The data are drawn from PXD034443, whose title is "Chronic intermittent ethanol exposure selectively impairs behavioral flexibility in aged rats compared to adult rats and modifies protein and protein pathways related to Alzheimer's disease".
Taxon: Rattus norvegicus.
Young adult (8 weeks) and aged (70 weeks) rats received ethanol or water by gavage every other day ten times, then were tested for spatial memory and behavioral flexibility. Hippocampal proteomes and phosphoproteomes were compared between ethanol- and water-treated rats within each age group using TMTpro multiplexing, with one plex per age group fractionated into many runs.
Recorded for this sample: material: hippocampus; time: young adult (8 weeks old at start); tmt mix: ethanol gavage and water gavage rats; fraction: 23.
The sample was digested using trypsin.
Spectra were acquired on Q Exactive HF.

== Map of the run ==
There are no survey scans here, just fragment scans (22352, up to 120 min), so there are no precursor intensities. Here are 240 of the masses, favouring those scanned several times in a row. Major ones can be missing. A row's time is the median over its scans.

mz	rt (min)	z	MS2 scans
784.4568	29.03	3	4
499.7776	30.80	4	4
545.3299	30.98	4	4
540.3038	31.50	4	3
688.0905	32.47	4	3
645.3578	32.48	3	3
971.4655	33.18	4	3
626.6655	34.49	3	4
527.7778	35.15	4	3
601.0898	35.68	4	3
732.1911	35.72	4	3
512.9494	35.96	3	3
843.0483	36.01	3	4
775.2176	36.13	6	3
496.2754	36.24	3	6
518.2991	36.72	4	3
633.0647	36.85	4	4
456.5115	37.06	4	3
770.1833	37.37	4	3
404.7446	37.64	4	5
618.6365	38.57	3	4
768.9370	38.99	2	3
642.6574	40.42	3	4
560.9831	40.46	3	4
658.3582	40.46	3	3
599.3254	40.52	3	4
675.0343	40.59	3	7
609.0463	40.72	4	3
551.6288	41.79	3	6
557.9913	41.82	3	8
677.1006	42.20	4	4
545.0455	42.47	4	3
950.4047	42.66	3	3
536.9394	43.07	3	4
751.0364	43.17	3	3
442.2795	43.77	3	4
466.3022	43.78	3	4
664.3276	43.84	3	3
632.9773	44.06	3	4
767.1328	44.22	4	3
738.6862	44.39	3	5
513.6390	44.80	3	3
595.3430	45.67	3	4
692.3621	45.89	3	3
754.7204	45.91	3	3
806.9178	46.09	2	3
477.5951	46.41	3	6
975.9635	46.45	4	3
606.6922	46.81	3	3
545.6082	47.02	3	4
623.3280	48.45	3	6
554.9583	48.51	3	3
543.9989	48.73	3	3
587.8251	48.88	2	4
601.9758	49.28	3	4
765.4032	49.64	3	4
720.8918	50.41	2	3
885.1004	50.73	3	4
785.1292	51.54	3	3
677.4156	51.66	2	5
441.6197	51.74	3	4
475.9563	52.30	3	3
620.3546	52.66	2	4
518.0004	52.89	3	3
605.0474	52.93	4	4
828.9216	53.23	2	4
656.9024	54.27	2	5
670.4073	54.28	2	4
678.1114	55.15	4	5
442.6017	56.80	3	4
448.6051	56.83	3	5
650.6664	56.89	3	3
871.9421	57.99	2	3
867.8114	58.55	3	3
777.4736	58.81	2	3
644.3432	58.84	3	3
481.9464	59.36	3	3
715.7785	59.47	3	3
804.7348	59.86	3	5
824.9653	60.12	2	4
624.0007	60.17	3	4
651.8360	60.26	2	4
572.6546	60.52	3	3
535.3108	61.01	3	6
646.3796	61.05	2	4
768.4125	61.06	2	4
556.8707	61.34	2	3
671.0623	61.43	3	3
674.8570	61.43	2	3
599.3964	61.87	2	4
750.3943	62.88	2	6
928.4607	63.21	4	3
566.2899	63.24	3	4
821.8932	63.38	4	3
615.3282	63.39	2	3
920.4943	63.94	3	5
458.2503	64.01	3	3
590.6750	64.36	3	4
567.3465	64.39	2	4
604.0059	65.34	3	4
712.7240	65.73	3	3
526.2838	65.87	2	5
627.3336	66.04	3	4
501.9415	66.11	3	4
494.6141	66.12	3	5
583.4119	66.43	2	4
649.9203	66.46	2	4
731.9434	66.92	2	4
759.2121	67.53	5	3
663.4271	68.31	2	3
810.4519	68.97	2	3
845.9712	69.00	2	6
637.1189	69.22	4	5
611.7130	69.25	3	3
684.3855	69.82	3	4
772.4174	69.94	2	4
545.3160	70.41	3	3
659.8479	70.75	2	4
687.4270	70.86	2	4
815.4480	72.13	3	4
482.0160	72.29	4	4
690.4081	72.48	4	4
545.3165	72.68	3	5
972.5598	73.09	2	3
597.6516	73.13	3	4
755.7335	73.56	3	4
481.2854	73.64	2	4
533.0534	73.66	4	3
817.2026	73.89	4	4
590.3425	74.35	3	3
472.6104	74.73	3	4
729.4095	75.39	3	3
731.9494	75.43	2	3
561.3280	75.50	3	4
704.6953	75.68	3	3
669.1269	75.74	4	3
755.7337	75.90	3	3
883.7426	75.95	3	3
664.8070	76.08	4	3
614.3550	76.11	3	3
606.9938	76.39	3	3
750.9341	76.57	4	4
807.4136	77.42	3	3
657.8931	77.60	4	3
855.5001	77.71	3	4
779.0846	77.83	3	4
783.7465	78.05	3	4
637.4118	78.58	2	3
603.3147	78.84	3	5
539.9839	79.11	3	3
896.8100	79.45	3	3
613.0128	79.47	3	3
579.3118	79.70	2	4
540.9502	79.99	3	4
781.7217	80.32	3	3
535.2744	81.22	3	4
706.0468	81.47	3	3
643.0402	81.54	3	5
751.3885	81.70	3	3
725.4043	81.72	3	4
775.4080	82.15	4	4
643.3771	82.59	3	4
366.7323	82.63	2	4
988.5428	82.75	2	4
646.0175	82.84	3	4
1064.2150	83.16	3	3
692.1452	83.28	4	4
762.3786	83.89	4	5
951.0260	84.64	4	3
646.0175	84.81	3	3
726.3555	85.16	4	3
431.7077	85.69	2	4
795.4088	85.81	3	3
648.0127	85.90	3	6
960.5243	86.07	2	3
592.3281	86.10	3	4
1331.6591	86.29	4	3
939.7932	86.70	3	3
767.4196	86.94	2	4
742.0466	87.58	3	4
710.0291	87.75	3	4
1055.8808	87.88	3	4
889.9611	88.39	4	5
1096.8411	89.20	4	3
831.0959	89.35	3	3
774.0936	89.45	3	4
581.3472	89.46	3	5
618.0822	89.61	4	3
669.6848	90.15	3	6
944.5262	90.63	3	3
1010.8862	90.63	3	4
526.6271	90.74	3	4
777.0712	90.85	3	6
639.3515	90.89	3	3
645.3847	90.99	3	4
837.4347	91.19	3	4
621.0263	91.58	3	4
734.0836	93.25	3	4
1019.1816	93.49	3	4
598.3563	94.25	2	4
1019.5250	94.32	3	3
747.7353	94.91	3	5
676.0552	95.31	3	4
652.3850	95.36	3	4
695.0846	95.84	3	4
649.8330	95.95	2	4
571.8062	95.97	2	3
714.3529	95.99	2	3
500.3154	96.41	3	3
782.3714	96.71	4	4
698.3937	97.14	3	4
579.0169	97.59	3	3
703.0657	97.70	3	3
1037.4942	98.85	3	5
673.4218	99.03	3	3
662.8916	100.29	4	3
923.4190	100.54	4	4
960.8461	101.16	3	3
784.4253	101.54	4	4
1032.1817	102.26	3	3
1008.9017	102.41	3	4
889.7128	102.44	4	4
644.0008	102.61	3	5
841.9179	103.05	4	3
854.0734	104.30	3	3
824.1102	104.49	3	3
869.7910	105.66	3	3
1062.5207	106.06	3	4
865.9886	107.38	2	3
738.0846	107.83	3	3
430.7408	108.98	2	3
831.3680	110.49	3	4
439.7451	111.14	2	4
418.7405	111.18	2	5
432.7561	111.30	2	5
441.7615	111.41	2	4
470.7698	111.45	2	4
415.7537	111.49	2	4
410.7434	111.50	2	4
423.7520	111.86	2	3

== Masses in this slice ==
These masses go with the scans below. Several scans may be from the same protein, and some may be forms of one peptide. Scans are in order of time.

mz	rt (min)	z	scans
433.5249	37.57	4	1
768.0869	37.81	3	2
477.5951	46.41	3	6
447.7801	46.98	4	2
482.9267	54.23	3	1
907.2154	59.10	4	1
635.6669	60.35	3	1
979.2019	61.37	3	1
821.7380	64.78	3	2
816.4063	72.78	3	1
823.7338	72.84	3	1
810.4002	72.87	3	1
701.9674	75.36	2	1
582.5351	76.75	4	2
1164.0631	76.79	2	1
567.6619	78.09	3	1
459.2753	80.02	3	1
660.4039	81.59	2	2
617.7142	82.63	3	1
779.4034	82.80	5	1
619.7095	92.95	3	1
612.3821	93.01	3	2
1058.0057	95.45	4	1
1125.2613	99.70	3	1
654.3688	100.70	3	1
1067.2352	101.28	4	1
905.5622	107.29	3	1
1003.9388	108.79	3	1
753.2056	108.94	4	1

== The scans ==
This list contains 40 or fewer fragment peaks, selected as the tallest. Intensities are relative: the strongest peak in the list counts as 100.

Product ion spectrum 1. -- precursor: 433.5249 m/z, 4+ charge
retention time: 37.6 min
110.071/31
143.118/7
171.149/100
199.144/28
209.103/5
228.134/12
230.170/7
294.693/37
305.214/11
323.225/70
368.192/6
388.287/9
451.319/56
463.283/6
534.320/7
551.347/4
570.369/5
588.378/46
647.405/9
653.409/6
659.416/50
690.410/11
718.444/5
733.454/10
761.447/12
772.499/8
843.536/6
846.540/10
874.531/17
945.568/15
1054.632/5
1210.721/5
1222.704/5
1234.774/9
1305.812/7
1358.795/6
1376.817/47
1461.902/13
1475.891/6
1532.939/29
Top candidate: (+304.21)-VVAGVASALAHK(+304.21)
Reliability: 90%
Assigned peaks:
Imm-H 110.071
int. VAG 228.134
y2++ 294.693
intact tag 305.214
y1 451.319
y2-H2O 570.369
y2 588.378
y3 659.416
y4 772.499
y5 843.536
y10-H2O 1210.721

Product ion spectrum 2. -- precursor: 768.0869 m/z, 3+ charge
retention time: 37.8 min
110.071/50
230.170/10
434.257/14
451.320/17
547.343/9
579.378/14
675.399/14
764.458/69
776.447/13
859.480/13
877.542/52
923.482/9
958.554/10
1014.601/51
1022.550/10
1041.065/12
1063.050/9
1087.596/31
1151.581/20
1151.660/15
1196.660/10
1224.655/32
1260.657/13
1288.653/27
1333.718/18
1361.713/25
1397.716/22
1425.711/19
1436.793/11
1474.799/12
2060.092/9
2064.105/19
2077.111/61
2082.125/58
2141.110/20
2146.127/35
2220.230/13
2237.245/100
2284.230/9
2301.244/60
Top candidate: (+304.21)-ELQTM(+15.99)VEHHLGQQK(+304.21)
Reliability: 99%
Assigned peaks:
Imm-H 110.071
b1 434.257
y1 451.320
b2 547.343
y2 579.378
b3 675.399
y4 764.458
b4 776.447
b5-CH4SO 859.480
y5 877.542
b5 923.482
b6-CH4SO 958.554
y6 1014.601
b6 1022.550
b7-CH4SO 1087.596
y7 1151.660
b8-CH4SO 1224.655
a8 1260.657
b8 1288.653
b9-CH4SO 1361.713
a9 1397.716
b9 1425.711
b10-CH4SO 1474.799

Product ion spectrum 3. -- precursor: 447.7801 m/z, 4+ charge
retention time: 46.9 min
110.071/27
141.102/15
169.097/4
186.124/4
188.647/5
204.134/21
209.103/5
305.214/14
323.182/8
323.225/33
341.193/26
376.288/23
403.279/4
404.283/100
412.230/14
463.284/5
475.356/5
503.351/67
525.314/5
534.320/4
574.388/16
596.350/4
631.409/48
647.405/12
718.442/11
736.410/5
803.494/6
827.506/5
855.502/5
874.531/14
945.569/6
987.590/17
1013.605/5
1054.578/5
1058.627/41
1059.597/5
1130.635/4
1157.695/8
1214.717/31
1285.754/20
Top candidate: (+304.21)-VVAGVASALAH(+57.02)K(+304.21)
Reliability: 65%
Assigned peaks:
Imm-H 110.071
intact tag 305.214
a1 376.288
b1 404.283
a2 475.356
b2 503.351
b3 574.388
b4 631.409
y6 987.590
y7 1058.627
y8 1157.695
y9 1214.717
y10 1285.754

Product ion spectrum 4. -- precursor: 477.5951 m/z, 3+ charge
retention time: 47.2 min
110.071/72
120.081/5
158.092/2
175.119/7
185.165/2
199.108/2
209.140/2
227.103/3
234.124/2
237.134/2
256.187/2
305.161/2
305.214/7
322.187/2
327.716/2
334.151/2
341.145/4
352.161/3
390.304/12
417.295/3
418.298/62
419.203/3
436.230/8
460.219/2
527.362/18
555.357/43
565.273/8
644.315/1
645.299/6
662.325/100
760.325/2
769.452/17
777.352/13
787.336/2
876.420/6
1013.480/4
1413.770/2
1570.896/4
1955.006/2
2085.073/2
Top candidate: (+304.21)-LHVDPENFR
Reliability: 99%
Assigned peaks:
Imm-H 110.071
Imm-F 120.081
y1-NH3 158.092
y1 175.119
int. PE-CO 199.108
int. HV-CO 209.140
int. PE 227.103
int. HV 237.134
y2-NH3 305.161
intact tag 305.214
y2 322.187
b3++ 327.716
int. PEN 341.145
int. HVD 352.161
a1 390.304
b1 418.298
y3-NH3 419.203
y3 436.230
a2 527.362
b2 555.357
y4 565.273
y5-H2O 644.315
y5-NH3 645.299
y5 662.325
y6-NH3 760.325
b4 769.452
y6 777.352
y7 876.420
y8 1013.480

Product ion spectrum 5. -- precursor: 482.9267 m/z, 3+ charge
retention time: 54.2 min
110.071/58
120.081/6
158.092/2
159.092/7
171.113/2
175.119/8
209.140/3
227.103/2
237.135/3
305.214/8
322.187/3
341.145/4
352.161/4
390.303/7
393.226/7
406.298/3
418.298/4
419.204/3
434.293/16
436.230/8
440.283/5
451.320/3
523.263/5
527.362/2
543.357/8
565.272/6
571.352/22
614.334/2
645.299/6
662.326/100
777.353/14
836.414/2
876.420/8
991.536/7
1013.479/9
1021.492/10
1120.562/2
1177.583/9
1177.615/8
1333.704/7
Top candidate: (+304.21)-LH(+15.99)VDPENFR
Reliability: 40%
Assigned peaks:
Imm-H 110.071
Imm-F 120.081
y1-NH3 158.092
y1 175.119
int. PE 227.103
intact tag 305.214
y2 322.187
int. PEN 341.145
a1 390.303
b4++ 393.226
b1 418.298
y3-NH3 419.204
y3 436.230
a2 543.357
y4 565.272
b2 571.352
y5-NH3 645.299
y5 662.326
y6 777.353
y7 876.420

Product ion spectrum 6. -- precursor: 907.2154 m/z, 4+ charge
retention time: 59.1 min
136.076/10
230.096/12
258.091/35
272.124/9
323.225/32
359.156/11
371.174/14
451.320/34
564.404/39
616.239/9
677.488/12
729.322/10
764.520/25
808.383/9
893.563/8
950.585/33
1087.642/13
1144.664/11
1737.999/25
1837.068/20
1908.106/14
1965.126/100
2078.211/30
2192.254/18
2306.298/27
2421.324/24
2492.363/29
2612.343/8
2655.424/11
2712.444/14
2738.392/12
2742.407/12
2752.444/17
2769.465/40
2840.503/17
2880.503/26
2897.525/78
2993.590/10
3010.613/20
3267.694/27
Top candidate: (+304.21)-VGDSPC(+57.02)IGAGGYADNNLGAVSTTGHGESILK(+304.21)
Reliability: 90%
Assigned peaks:
Imm-Y 136.076
int. PC(+57.02)I 371.174
y1 451.320
y2 564.404
y3 677.488
y4 764.520
y5 893.563
y6 950.585
y7 1087.642
y8 1144.664

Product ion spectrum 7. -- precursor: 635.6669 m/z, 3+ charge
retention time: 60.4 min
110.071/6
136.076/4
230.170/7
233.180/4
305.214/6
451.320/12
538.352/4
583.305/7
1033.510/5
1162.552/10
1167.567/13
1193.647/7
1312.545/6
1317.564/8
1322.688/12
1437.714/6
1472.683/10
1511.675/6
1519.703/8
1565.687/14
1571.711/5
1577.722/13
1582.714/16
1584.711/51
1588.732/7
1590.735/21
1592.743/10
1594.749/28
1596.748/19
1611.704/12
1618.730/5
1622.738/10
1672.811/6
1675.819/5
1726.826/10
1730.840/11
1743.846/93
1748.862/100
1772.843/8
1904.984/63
Top candidate: (+304.21)-YDEAASYIQSK(+304.21) + a sodium ion in place of a proton (+21.982 Da) (site open)
Reliability: 30%
Assigned peaks:
Imm-Y 136.076
intact tag 305.214
y1 451.320
y2 538.352
b2 583.305
y9 1322.688
y10 1437.714
precursor 1904.984

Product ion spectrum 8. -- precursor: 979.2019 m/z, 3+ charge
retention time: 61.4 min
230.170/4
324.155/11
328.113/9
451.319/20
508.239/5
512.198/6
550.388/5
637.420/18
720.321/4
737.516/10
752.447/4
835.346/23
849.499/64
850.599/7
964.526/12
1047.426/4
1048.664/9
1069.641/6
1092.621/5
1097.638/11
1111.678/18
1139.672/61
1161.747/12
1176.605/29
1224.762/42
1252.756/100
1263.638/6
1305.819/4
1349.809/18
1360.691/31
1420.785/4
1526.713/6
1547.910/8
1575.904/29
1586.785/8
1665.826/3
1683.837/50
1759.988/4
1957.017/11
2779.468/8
Top candidate: (+304.21)-K(+304.21)LEC(+57.02)LPPEPSPDDPDSVK(+304.21)
Reliability: 99%
Assigned peaks:
int. PPE 324.155
int. PDD 328.113
y1 451.319
int. PPEPS 508.239
int. PSPDD 512.198
y2 550.388
y3 637.420
b1 737.516
y4 752.447
y5 849.499
b2 850.599
y6 964.526
a4 1111.678
b4 1139.672
y8 1176.605
a5 1224.762
b5 1252.756
y9 1263.638
b6 1349.809
y10 1360.691
a8 1547.910
b8 1575.904
y12 1586.785
y13-H2O 1665.826
y13 1683.837
b10 1759.988

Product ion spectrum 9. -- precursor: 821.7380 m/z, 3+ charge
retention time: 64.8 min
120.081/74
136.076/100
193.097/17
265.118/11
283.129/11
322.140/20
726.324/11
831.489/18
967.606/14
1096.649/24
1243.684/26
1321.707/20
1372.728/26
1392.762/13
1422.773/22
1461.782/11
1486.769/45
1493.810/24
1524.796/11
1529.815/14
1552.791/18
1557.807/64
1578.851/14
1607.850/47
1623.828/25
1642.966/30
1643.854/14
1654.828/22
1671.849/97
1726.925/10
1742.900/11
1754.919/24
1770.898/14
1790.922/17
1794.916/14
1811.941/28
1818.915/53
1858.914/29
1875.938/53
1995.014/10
Top candidate: (+304.21)-TK(+304.21)EEM(+15.99)ENANFGFTGYT
Reliability: 99%
Assigned peaks:
Imm-F 120.081
Imm-Y 136.076
y2-H2O 265.118
y2 283.129
y3-H2O 322.140
b3 967.606
b4 1096.649
b5 1243.684
b6 1372.728
b7-CH4SO 1422.773
b7 1486.769
b8-CH4SO 1493.810
a8 1529.815
b8 1557.807
b9-CH4SO 1607.850
a9 1643.854
b9-NH3 1654.828
b9 1671.849
b10-CH4SO 1754.919
a10 1790.922
b11-CH4SO 1811.941
b10 1818.915
b11-NH3 1858.914
b11 1875.938

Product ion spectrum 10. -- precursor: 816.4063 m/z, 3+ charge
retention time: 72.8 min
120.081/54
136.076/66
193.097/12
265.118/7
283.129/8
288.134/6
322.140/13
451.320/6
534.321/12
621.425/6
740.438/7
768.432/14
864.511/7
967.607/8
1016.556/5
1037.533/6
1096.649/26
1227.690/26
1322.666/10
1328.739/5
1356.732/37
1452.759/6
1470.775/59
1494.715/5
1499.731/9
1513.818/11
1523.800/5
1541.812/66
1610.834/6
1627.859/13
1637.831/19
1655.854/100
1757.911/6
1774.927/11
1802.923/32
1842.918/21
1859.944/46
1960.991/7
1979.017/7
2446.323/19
Compared with scan 9, the neutral mass is about 16.00 Da lighter. Shared peaks include that scan's b3, b4 and y2. Shifted by that mass: that scan's b5 to 1227.690, b6 to 1356.732, b7 to 1470.775, b8 to 1541.812, b9 to 1655.854.
Top candidate: (+304.21)-TK(+304.21)EEMENANFGFTGYT
Reliability: 99%
Assigned peaks:
Imm-F 120.081
Imm-Y 136.076
y2-H2O 265.118
y2 283.129
y3-H2O 322.140
b3 967.607
b4 1096.649
b5 1227.690
a6 1328.739
b6 1356.732
b7-H2O 1452.759
b7 1470.775
a8 1513.818
b8-H2O 1523.800
b8 1541.812
a9 1627.859
b9-H2O 1637.831
b9 1655.854
a10 1774.927
b10 1802.923
b11-NH3 1842.918
b11 1859.944

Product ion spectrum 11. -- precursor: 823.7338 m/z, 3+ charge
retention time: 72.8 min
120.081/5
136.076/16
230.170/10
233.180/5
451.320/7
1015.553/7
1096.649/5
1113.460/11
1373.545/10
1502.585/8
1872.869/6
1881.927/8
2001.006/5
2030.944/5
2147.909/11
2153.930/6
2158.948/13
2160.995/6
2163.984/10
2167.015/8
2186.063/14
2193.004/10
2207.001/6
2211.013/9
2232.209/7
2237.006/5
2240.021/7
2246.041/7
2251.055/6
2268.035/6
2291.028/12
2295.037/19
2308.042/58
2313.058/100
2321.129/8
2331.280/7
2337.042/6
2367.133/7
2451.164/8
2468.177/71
Top candidate: (+304.21)-TK(+304.21)EEMENANFGFTGYT plus a sodium ion in place of a proton (+21.982 Da), site not determined
Reliability: 40%
Assigned peaks:
Imm-F 120.081
Imm-Y 136.076
b4 1096.649
y12 1373.545
y13 1502.585
b11 1881.927

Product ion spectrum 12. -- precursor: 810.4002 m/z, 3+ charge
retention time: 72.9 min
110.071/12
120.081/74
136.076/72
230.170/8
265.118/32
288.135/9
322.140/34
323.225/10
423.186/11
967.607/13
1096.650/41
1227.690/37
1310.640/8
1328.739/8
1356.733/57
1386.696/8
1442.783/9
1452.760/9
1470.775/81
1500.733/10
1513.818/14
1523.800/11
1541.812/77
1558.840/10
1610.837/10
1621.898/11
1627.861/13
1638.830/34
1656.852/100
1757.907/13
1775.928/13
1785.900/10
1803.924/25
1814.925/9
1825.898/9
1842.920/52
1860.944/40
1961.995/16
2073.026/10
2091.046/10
Top candidate: (+304.21)-TK(+304.21)EEMENANFGFTGYT(-18.01)
Reliability: 45%
Other contenders: (+304.21)-TK(+304.21)EEMENANFGFT(-18.01)GYT 40%
Assigned peaks for the leading candidate:
Imm-F 120.081
Imm-Y 136.076
y2 265.118
y3 322.140
y4 423.186
b3 967.607
b4 1096.650
b5 1227.690
a6 1328.739
b6 1356.733
a7 1442.783
b7-H2O 1452.760
b7 1470.775
a8 1513.818
b8-H2O 1523.800
b8 1541.812
b9-NH3 1638.830
b10-NH3 1785.900
b11-NH3 1842.920
b13-NH3 2091.046

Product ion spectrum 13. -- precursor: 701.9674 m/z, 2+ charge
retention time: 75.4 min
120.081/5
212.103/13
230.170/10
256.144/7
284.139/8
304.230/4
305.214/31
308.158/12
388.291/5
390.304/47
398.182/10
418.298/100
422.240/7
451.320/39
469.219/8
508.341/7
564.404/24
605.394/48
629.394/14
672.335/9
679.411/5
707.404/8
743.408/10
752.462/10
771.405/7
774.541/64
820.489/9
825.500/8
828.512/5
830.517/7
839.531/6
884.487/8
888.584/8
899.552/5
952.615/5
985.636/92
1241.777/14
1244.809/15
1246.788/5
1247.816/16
Top candidate: (+304.21)-IPNPLLK(+304.21)
Reliability: 98%
Assigned peaks:
int. PN 212.103
intact tag 305.214
a1 390.304
b1 418.298
int. PNPL 422.240
y1 451.320
y2 564.404
b3 629.394
y4 774.541
b5 839.531
y5 888.584
b6 952.615
y6 985.636
Likely interfering peptide: (+304.21)-M(+15.99)YGVLPWNAFPGK(+304.21)/3 at m/z 702.06, with y2 508.341, y3 605.394, b3 672.335, y4 752.462, b4 771.405, b5 884.487

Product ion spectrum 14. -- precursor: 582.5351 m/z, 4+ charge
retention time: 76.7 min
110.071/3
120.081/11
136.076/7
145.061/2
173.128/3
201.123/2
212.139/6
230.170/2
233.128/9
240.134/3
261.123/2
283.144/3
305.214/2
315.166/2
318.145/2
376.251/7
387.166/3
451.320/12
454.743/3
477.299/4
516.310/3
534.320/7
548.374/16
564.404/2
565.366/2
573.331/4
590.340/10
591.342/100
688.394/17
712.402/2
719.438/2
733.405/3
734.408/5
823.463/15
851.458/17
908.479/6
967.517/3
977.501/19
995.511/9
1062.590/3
Top candidate: YFDSFGDLSSASAIM(+15.99)GNPK(+304.21)
Reliability: 60%
Assigned peaks:
Imm-F 120.081
Imm-Y 136.076
a2 283.144
intact tag 305.214
y1 451.320
y2 548.374
y4 719.438

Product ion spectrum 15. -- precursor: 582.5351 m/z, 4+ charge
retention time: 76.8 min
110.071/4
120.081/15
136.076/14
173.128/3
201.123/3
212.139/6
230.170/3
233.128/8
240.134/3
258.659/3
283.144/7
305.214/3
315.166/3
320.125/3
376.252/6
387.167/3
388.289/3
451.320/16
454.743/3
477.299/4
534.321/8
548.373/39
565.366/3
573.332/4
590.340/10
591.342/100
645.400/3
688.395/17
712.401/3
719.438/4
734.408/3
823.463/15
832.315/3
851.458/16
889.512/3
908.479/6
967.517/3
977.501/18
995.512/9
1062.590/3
Top candidate: YFDSFGDLSSASAIM(+15.99)GNPK(+304.21)
Reliability: 60%
Assigned peaks:
Imm-F 120.081
Imm-Y 136.076
a2 283.144
intact tag 305.214
int. FGD 320.125
y1 451.320
y2 548.373
y3-NH3 645.400
y4 719.438
b7 832.315

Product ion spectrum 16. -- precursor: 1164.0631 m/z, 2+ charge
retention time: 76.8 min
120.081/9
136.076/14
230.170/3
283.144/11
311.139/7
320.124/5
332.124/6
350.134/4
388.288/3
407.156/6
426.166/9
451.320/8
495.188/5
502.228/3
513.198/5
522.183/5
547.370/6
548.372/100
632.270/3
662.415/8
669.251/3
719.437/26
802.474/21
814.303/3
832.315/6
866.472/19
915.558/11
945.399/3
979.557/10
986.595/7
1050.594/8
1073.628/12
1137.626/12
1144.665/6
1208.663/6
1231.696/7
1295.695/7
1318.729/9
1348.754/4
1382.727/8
Top candidate: YFDSFGDLSSASAIM(+15.99)GNPK(+304.21)
Reliability: 99%
Assigned peaks:
Imm-F 120.081
Imm-Y 136.076
a2 283.144
b2 311.139
int. FGD 320.124
int. FDS-H2O 332.124
int. FDS 350.134
int. DSFG 407.156
b3 426.166
y1 451.320
b4-H2O 495.188
b4 513.198
y2 548.372
y3 662.415
y4 719.437
y5-CH4SO 802.474
b7-H2O 814.303
b7 832.315
y5 866.472
y6-CH4SO 915.558
b8 945.399
y6 979.557
y7-CH4SO 986.595
y7 1050.594
y8-CH4SO 1073.628
y8 1137.626
y9-CH4SO 1144.665
y9 1208.663
y10-CH4SO 1231.696
y10 1295.695
y11-CH4SO 1318.729
y11 1382.727

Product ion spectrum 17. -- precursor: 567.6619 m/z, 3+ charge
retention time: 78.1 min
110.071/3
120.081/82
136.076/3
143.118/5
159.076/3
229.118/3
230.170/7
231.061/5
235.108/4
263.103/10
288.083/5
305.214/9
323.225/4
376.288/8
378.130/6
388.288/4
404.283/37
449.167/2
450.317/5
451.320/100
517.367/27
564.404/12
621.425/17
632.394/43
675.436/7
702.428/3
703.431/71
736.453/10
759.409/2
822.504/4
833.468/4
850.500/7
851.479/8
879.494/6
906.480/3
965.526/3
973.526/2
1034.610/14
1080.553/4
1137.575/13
Top candidate: (+304.21)-VIN(+0.98)AFDDGLK(+304.21)
Reliability: 99%
Assigned peaks:
Imm-F 120.081
int. IN(+0.98) 229.118
int. DD 231.061
int. FD-CO 235.108
int. FD 263.103
int. DDG 288.083
intact tag 305.214
a1 376.288
int. FDD 378.130
b1 404.283
int. N(+0.98)AFD 449.167
y1 451.320
b2 517.367
y2 564.404
y3 621.425
b3 632.394
a4 675.436
b4 703.431
y4 736.453
a5 822.504
b5-NH3 833.468
b5 850.500
y5 851.479
b6 965.526
b7 1080.553
b8 1137.575

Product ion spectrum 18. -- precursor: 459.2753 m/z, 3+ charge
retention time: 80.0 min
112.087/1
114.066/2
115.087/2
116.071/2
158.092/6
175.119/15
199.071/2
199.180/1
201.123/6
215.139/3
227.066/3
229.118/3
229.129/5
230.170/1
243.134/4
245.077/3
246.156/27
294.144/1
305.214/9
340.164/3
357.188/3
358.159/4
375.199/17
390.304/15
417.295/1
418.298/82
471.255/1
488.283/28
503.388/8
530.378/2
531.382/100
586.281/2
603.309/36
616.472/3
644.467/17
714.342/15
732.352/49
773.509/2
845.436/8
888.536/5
Top candidate: (+304.21)-LLIEDLEAR
Reliability: 99%
Assigned peaks:
Imm-R-NH3 112.087
y1-NH3 158.092
y1 175.119
int. DL-CO 201.123
int. IE-CO 215.139
int. ED-H2O 227.066
int. DL 229.118
y2-NH3 229.129
int. IE 243.134
int. ED 245.077
y2 246.156
intact tag 305.214
y3-H2O 357.188
int. IED 358.159
y3 375.199
a1 390.304
b1 418.298
y4-NH3 471.255
y4 488.283
a2 503.388
b2 531.382
y5-NH3 586.281
y5 603.309
a3 616.472
b3 644.467
y6-H2O 714.342
y6 732.352
b4 773.509
y7 845.436
b5 888.536

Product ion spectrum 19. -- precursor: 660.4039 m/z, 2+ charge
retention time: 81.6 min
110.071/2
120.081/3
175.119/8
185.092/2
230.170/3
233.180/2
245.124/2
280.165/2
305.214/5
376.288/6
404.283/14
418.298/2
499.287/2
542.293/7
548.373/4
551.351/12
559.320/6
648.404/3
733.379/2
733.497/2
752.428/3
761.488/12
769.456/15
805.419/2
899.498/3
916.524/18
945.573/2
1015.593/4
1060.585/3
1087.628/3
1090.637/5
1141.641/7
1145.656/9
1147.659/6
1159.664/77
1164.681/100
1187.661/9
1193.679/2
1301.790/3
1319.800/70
Top candidate: (+304.21)-VFPLPSLSR
Reliability: 99%
Assigned peaks:
Imm-F 120.081
y1 175.119
y2-NH3 245.124
y5++ 280.165
intact tag 305.214
a1 376.288
b1 404.283
y5-NH3 542.293
b2 551.351
y5 559.320
b3 648.404
a4 733.497
y7-NH3 752.428
b4 761.488
y7 769.456
y8-NH3 899.498
y8 916.524
b6 945.573
precursor 1319.800

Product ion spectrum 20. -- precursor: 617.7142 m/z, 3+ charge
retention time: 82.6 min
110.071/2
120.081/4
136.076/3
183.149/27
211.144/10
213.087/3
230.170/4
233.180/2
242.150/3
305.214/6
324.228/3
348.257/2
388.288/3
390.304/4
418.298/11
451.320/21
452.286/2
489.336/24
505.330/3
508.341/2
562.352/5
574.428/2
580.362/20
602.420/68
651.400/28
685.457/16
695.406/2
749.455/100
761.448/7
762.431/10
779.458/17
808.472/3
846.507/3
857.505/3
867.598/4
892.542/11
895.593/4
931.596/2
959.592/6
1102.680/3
Top candidate: (+304.21)-IALM(+15.99)PLLQAEK(+304.21)
Reliability: 99%
Assigned peaks:
int. PL-CO 183.149
int. PL 211.144
int. LQ 242.150
intact tag 305.214
int. PLL 324.228
a1 390.304
b1 418.298
y1 451.320
int. PLLQ 452.286
b2 489.336
y2-H2O 562.352
a3 574.428
y2 580.362
b3 602.420
y3 651.400
b4-CH4SO 685.457
b4 749.455
y4-H2O 761.448
y4-NH3 762.431
y4 779.458
b5 846.507
y5 892.542
b6-CH4SO 895.593
a6 931.596
b6 959.592
y7 1102.680

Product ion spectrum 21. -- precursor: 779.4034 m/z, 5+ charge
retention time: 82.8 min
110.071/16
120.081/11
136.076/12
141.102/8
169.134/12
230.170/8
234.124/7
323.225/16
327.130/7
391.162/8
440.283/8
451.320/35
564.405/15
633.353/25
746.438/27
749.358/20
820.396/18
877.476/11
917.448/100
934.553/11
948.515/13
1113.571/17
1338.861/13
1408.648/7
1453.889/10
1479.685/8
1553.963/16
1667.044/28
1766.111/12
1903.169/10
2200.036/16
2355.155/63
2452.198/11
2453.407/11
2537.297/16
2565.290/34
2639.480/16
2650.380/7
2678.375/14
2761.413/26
Top candidate: (+304.21)-AAADLMAYC(+57.02)EAHAK(+304.21)EDPLLTPVPASENPFR
Reliability: 90%
Assigned peaks:
Imm-H 110.071
Imm-F 120.081
Imm-Y 136.076
b4 633.353
b5 746.438
y6 749.358
y7 820.396
b6 877.476
y8 917.448
b7 948.515
y10 1113.571

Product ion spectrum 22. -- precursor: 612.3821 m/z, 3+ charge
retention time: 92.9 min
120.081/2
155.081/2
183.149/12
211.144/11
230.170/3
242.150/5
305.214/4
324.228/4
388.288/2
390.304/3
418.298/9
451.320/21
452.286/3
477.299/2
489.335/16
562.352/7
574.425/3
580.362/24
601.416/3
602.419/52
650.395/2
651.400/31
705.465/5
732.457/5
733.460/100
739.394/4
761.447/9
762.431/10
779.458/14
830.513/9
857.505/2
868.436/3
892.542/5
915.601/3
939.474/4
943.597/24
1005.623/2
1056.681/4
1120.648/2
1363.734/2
Relative to scan 20, this peptide measures about 16.00 Da lighter. The peaks in common include scan 20's b1, b2, b3, y1, y2, y3, y4 and y5. Shifted by that mass: that scan's b4 to 733.460, b5 to 830.513, b6 to 943.597.
Top candidate: (+304.21)-IALMPLLQAEK(+304.21)
Reliability: 99%
Assigned peaks:
int. PL-CO 183.149
int. PL 211.144
int. LQ 242.150
intact tag 305.214
int. PLL 324.228
a1 390.304
b1 418.298
y1 451.320
int. PLLQ 452.286
b2 489.335
y2-H2O 562.352
a3 574.425
y2 580.362
b3 602.419
y3 651.400
a4 705.465
b4 733.460
y4-H2O 761.447
y4-NH3 762.431
y4 779.458
b5 830.513
y5 892.542
a6 915.601
b6 943.597
y6 1005.623
b7 1056.681

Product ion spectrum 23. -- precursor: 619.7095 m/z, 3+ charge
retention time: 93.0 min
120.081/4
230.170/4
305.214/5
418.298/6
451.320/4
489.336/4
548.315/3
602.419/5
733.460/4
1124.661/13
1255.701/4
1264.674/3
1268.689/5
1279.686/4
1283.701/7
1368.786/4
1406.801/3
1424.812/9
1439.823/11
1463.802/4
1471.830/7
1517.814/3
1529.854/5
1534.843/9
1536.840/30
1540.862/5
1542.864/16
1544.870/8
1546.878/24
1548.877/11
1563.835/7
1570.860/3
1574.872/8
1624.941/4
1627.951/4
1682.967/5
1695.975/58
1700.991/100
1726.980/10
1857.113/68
Top candidate: (+304.21)-IALMPLLQAEK(+304.21), carrying a sodium ion in place of a proton (+21.982 Da) at an undetermined site
Reliability: 40%
Assigned peaks:
intact tag 305.214
b1 418.298
y1 451.320
b2 489.336
b3 602.419
b4 733.460
y7 1124.661
y8 1255.701
y9 1368.786
b10 1406.801
y10 1439.823
precursor 1857.113

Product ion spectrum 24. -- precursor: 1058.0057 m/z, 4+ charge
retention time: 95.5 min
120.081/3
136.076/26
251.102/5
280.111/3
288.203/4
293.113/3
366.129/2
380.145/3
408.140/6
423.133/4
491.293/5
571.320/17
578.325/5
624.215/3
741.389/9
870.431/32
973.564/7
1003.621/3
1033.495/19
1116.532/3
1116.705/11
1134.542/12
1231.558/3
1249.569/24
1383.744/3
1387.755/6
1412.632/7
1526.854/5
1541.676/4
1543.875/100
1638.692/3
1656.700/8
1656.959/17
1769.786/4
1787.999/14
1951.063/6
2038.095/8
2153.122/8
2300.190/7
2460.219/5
Top candidate: (+304.21)-WSYEYTDYEDLC(+57.02)FDSYMIPTNDLK(+304.21)PGELR
Reliability: 99%
Assigned peaks:
Imm-F 120.081
Imm-Y 136.076
int. SY 251.102
y2 288.203
int. YE 293.113
int. DSY 366.129
int. SYE 380.145
int. DYE 408.140
int. C(+57.02)FD 423.133
b1 491.293
y5 571.320
b2 578.325
b3 741.389
b4 870.431
int. PTNDLK(+304.21) 973.564
y6 1003.621
b5 1033.495
b6-H2O 1116.532
y7 1116.705
b6 1134.542
b7-H2O 1231.558
b7 1249.569
b8 1412.632
y11-NH3 1526.854
b9 1541.676
y11 1543.875
b10-H2O 1638.692
b10 1656.700
y12 1656.959
b11 1769.786
y13 1787.999
y14 1951.063
y15 2038.095
y16 2153.122
y17 2300.190
y18 2460.219

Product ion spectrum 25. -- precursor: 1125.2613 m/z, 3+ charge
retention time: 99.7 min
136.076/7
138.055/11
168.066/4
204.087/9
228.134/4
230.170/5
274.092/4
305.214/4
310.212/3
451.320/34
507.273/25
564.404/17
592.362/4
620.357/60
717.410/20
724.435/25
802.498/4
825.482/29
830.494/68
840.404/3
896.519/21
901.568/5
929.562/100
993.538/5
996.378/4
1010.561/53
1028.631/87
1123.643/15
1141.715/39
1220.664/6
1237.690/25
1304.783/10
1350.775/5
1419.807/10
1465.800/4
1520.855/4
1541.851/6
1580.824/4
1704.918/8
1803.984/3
Top candidate: (+304.21)-SDIPLVVLYDTSGEDDININATC(+57.02)LK(+304.21)
Reliability: 99%
Assigned peaks:
Imm-Y 136.076
int. IN 228.134
intact tag 305.214
int. PLV 310.212
y1 451.320
b2 507.273
y2 564.404
a3 592.362
b3 620.357
b4 717.410
y3 724.435
a5 802.498
y4 825.482
b5 830.494
y5 896.519
a6 901.568
b6 929.562
y6-NH3 993.538
y6 1010.561
b7 1028.631
y7 1123.643
b8 1141.715
y8-NH3 1220.664
y8 1237.690
b9 1304.783
y9 1350.775
b10 1419.807
y10 1465.800
b11 1520.855
y11 1580.824

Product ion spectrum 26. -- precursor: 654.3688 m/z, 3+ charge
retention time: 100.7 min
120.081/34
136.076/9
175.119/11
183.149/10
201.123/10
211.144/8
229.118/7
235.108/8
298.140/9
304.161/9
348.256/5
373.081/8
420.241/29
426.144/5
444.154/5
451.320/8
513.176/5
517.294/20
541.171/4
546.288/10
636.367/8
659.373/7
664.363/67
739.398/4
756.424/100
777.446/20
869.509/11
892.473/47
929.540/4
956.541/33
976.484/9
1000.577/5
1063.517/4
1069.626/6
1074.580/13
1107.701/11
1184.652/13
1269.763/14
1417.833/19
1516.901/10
Top candidate: (+304.21)-DPFIDISLPIIEER
Reliability: 99%
Assigned peaks:
Imm-F 120.081
y1 175.119
int. LP-CO 183.149
int. IS 201.123
int. LP 211.144
int. ID 229.118
y2 304.161
b1 420.241
b2 517.294
y4 546.288
a3 636.367
y5 659.373
b3 664.363
y6-NH3 739.398
y6 756.424
b4 777.446
y7 869.509
b5 892.473
y8 956.541
y9 1069.626
b7-H2O 1074.580
y10 1184.652

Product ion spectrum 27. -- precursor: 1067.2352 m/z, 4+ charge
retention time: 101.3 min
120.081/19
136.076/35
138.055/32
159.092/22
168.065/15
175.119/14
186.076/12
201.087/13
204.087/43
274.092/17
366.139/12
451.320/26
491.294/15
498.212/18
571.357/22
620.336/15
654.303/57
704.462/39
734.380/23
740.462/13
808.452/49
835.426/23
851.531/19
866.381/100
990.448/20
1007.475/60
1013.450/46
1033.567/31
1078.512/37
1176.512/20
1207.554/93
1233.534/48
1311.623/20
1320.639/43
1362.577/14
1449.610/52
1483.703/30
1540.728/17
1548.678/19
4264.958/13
Top candidate: (+304.21)-WENTGDAELYGPFTSAQMQTWVSEGYFPDGVYC(+57.02)R
Reliability: 99%
Assigned peaks:
Imm-F 120.081
Imm-Y 136.076
Imm-W 159.092
y1 175.119
int. AE 201.087
b1 491.294
y3 498.212
b2 620.336
y5 654.303
b3 734.380
b4 835.426
y7 866.381
b6-NH3 990.448
b6 1007.475
y8 1013.450
b7 1078.512
y9 1176.512
b8 1207.554
y10 1233.534
b9 1320.639
y11 1362.577
y12 1449.610
b10 1483.703
b11 1540.728
y13 1548.678

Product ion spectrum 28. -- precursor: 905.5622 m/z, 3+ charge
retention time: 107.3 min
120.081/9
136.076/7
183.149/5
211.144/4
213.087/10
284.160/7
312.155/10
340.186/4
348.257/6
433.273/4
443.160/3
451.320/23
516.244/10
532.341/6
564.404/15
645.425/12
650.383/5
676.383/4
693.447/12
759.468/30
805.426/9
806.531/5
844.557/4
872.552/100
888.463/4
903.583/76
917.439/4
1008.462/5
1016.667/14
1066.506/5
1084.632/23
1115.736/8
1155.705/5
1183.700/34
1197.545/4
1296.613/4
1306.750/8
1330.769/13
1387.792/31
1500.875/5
Top candidate: (+304.21)-QVLNLPDVFGLVVLPLELK(+304.21)
Reliability: 99%
Assigned peaks:
Imm-F 120.081
int. LP-CO 183.149
int. LP 211.144
int. PD 213.087
int. PDV 312.155
int. PLE 340.186
b1 433.273
y1 451.320
int. PDVFG 516.244
b2 532.341
y2 564.404
b3 645.425
y3 693.447
b4 759.468
y4 806.531
a5 844.557
b5 872.552
y5 903.583
y6 1016.667
b7 1084.632
y7 1115.736
a8 1155.705
b8 1183.700
b9 1330.769
b10 1387.792
b11 1500.875

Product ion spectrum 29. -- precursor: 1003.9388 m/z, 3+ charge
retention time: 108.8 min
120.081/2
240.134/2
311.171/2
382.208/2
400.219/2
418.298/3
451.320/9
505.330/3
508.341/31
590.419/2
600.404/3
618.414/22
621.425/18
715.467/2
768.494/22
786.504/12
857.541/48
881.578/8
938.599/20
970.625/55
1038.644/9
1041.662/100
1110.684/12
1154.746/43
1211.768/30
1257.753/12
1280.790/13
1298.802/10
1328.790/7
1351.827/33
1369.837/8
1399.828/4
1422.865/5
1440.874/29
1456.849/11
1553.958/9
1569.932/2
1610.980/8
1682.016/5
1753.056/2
Top candidate: (+304.21)-LSIPAALALGSAALGAAFATGLFLGK(+304.21)
Reliability: 99%
Assigned peaks:
Imm-F 120.081
int. PAA 240.134
b1 418.298
y1 451.320
b2 505.330
y2 508.341
a3 590.419
b3-H2O 600.404
b3 618.414
y3 621.425
b4 715.467
y4 768.494
b5 786.504
b6 857.541
y5 881.578
y6 938.599
b7 970.625
b8 1041.662
y8 1110.684
b9 1154.746
b10 1211.768
y9 1257.753
b11-H2O 1280.790
b11 1298.802
y10 1328.790
b12-H2O 1351.827
b12 1369.837
y11 1399.828
b13-H2O 1422.865
b13 1440.874
y12 1456.849
b14 1553.958
y13 1569.932
b15 1610.980
b16 1682.016
b17 1753.056

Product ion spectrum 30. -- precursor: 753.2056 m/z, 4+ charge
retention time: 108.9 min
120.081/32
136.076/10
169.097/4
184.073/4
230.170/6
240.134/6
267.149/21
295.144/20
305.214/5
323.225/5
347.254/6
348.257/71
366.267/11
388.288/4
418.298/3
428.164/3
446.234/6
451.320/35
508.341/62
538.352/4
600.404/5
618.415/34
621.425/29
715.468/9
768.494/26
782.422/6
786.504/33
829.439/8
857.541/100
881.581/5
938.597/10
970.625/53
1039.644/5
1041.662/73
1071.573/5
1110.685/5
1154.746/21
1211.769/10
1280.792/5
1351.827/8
Same neutral mass as scan 29, in a different charge state and at about the same time. Shared peaks include scan 29's b10, y1, y2, y3, y4, y5, y6 and y8.
Top candidate: (+304.21)-LSIPAALALGSAALGAAFATGLFLGK(+304.21)
Reliability: 99%
Assigned peaks:
Imm-F 120.081
int. PA 169.097
int. PAA 240.134
intact tag 305.214
b1 418.298
y1 451.320
y2 508.341
b3-H2O 600.404
b3 618.415
y3 621.425
b4 715.468
y4 768.494
b5 786.504
b6 857.541
y5 881.581
y6 938.597
b7 970.625
y7 1039.644
b8 1041.662
y8 1110.685
b9 1154.746
b10 1211.769
b11-H2O 1280.792
b12-H2O 1351.827

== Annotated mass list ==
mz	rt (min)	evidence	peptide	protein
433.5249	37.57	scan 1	(+304.21)-VVAGVASALAHK(+304.21)	Hbb (or a close relative)
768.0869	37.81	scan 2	(+304.21)-ELQTM(+15.99)VEHHLGQQK(+304.21)	Ppp1r1a
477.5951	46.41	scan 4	(+304.21)-LHVDPENFR	Hbb (or a close relative)
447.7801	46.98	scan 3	(+304.21)-VVAGVASALAH(+57.02)K(+304.21) (uncertain)	Hbb (or a close relative), if the peptide is right
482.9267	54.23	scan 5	(+304.21)-LH(+15.99)VDPENFR (only a guess)	Hbb (or a close relative), if the peptide is right
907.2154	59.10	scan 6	(+304.21)-VGDSPC(+57.02)IGAGGYADNNLGAVSTTGHGESILK(+304.21)	Asrgl1
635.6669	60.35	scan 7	(+304.21)-YDEAASYIQSK(+304.21) plus a sodium ion in place of a proton (+21.982 Da), site not determined (only a guess)	Gnai2, if the peptide is right
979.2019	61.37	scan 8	(+304.21)-K(+304.21)LEC(+57.02)LPPEPSPDDPDSVK(+304.21)	FAS-associated factor 2 (A6KAX8)
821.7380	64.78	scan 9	(+304.21)-TK(+304.21)EEM(+15.99)ENANFGFTGYT	a variant or close relative of Yjefn3
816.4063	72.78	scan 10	(+304.21)-TK(+304.21)EEMENANFGFTGYT	a variant or close relative of Yjefn3
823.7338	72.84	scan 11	(+304.21)-TK(+304.21)EEMENANFGFTGYT plus a sodium ion in place of a proton (+21.982 Da), site not determined (only a guess)	a variant or close relative of Yjefn3, if the peptide is right
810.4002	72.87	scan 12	(+304.21)-TK(+304.21)EEMENANFGFTGYT(-18.01) (site uncertain)	a variant or close relative of Yjefn3
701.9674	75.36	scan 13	(+304.21)-IPNPLLK(+304.21)	Ppp1r1a
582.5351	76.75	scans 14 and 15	YFDSFGDLSSASAIM(+15.99)GNPK(+304.21) (uncertain)	Hbb (or a close relative), if the peptide is right
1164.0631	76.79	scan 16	YFDSFGDLSSASAIM(+15.99)GNPK(+304.21)	Hbb (or a close relative)
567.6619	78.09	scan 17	(+304.21)-VIN(+0.98)AFDDGLK(+304.21)	Hbb (or a close relative)
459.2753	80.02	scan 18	(+304.21)-LLIEDLEAR	Yjefn3
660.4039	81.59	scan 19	(+304.21)-VFPLPSLSR	Yjefn3
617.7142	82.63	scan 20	(+304.21)-IALM(+15.99)PLLQAEK(+304.21)	Yjefn3
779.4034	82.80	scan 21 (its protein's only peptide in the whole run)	(+304.21)-AAADLMAYC(+57.02)EAHAK(+304.21)EDPLLTPVPASENPFR	Guanine nucleotide-binding protein subunit gamma (A0A9X9ZA26) (rests on one peptide)
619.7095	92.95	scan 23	(+304.21)-IALMPLLQAEK(+304.21), carrying a sodium ion in place of a proton (+21.982 Da) at an undetermined site (only a guess)	Yjefn3, if the peptide is right
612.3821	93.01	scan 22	(+304.21)-IALMPLLQAEK(+304.21)	Yjefn3
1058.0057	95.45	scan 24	(+304.21)-WSYEYTDYEDLC(+57.02)FDSYMIPTNDLK(+304.21)PGELR	Mt-co2
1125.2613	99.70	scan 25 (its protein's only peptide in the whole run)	(+304.21)-SDIPLVVLYDTSGEDDININATC(+57.02)LK(+304.21)	Tdrd7 (rests on one peptide)
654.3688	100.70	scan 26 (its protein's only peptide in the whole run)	(+304.21)-DPFIDISLPIIEER	Usp45 (rests on one peptide)
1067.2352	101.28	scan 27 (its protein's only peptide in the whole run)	(+304.21)-WENTGDAELYGPFTSAQMQTWVSEGYFPDGVYC(+57.02)R	Cd2bp2 (rests on one peptide)
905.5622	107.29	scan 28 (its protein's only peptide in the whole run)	(+304.21)-QVLNLPDVFGLVVLPLELK(+304.21)	Fbxo7 (rests on one peptide)
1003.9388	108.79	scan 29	(+304.21)-LSIPAALALGSAALGAAFATGLFLGK(+304.21)	Catechol-O-methyltransferase domain containing 1 (Predicted), isoform CRA_b (A6KKT6)
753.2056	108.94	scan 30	(+304.21)-LSIPAALALGSAALGAAFATGLFLGK(+304.21)	Catechol-O-methyltransferase domain containing 1 (Predicted), isoform CRA_b (A6KKT6)

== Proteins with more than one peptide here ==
- Scans 1, 4, 16 and 17: 4 peptides of Hemoglobin subunit beta-1 (Hbb, P02091). These scans cover residues 42-60, 68-77, 97-105 and 134-145 of its 147 residues. 3 of the peptides could also come from a close relative. Scans 3, 5, 14 and 15 may belong here too.
- Scans 2 and 13: 2 peptides of Protein phosphatase 1 regulatory subunit 1A (Ppp1r1a, P19103). These scans cover residues 55-61 and 83-96 of its 171 residues.
- Scans 9, 10, 12, 18, 19, 20 and 22: 4 peptides of NADH dehydrogenase [ubiquinone] 1 alpha subcomplex subunit 13 (Yjefn3, A0ABK0LD16) or of its close relatives. Scans 11 and 23 may belong here too.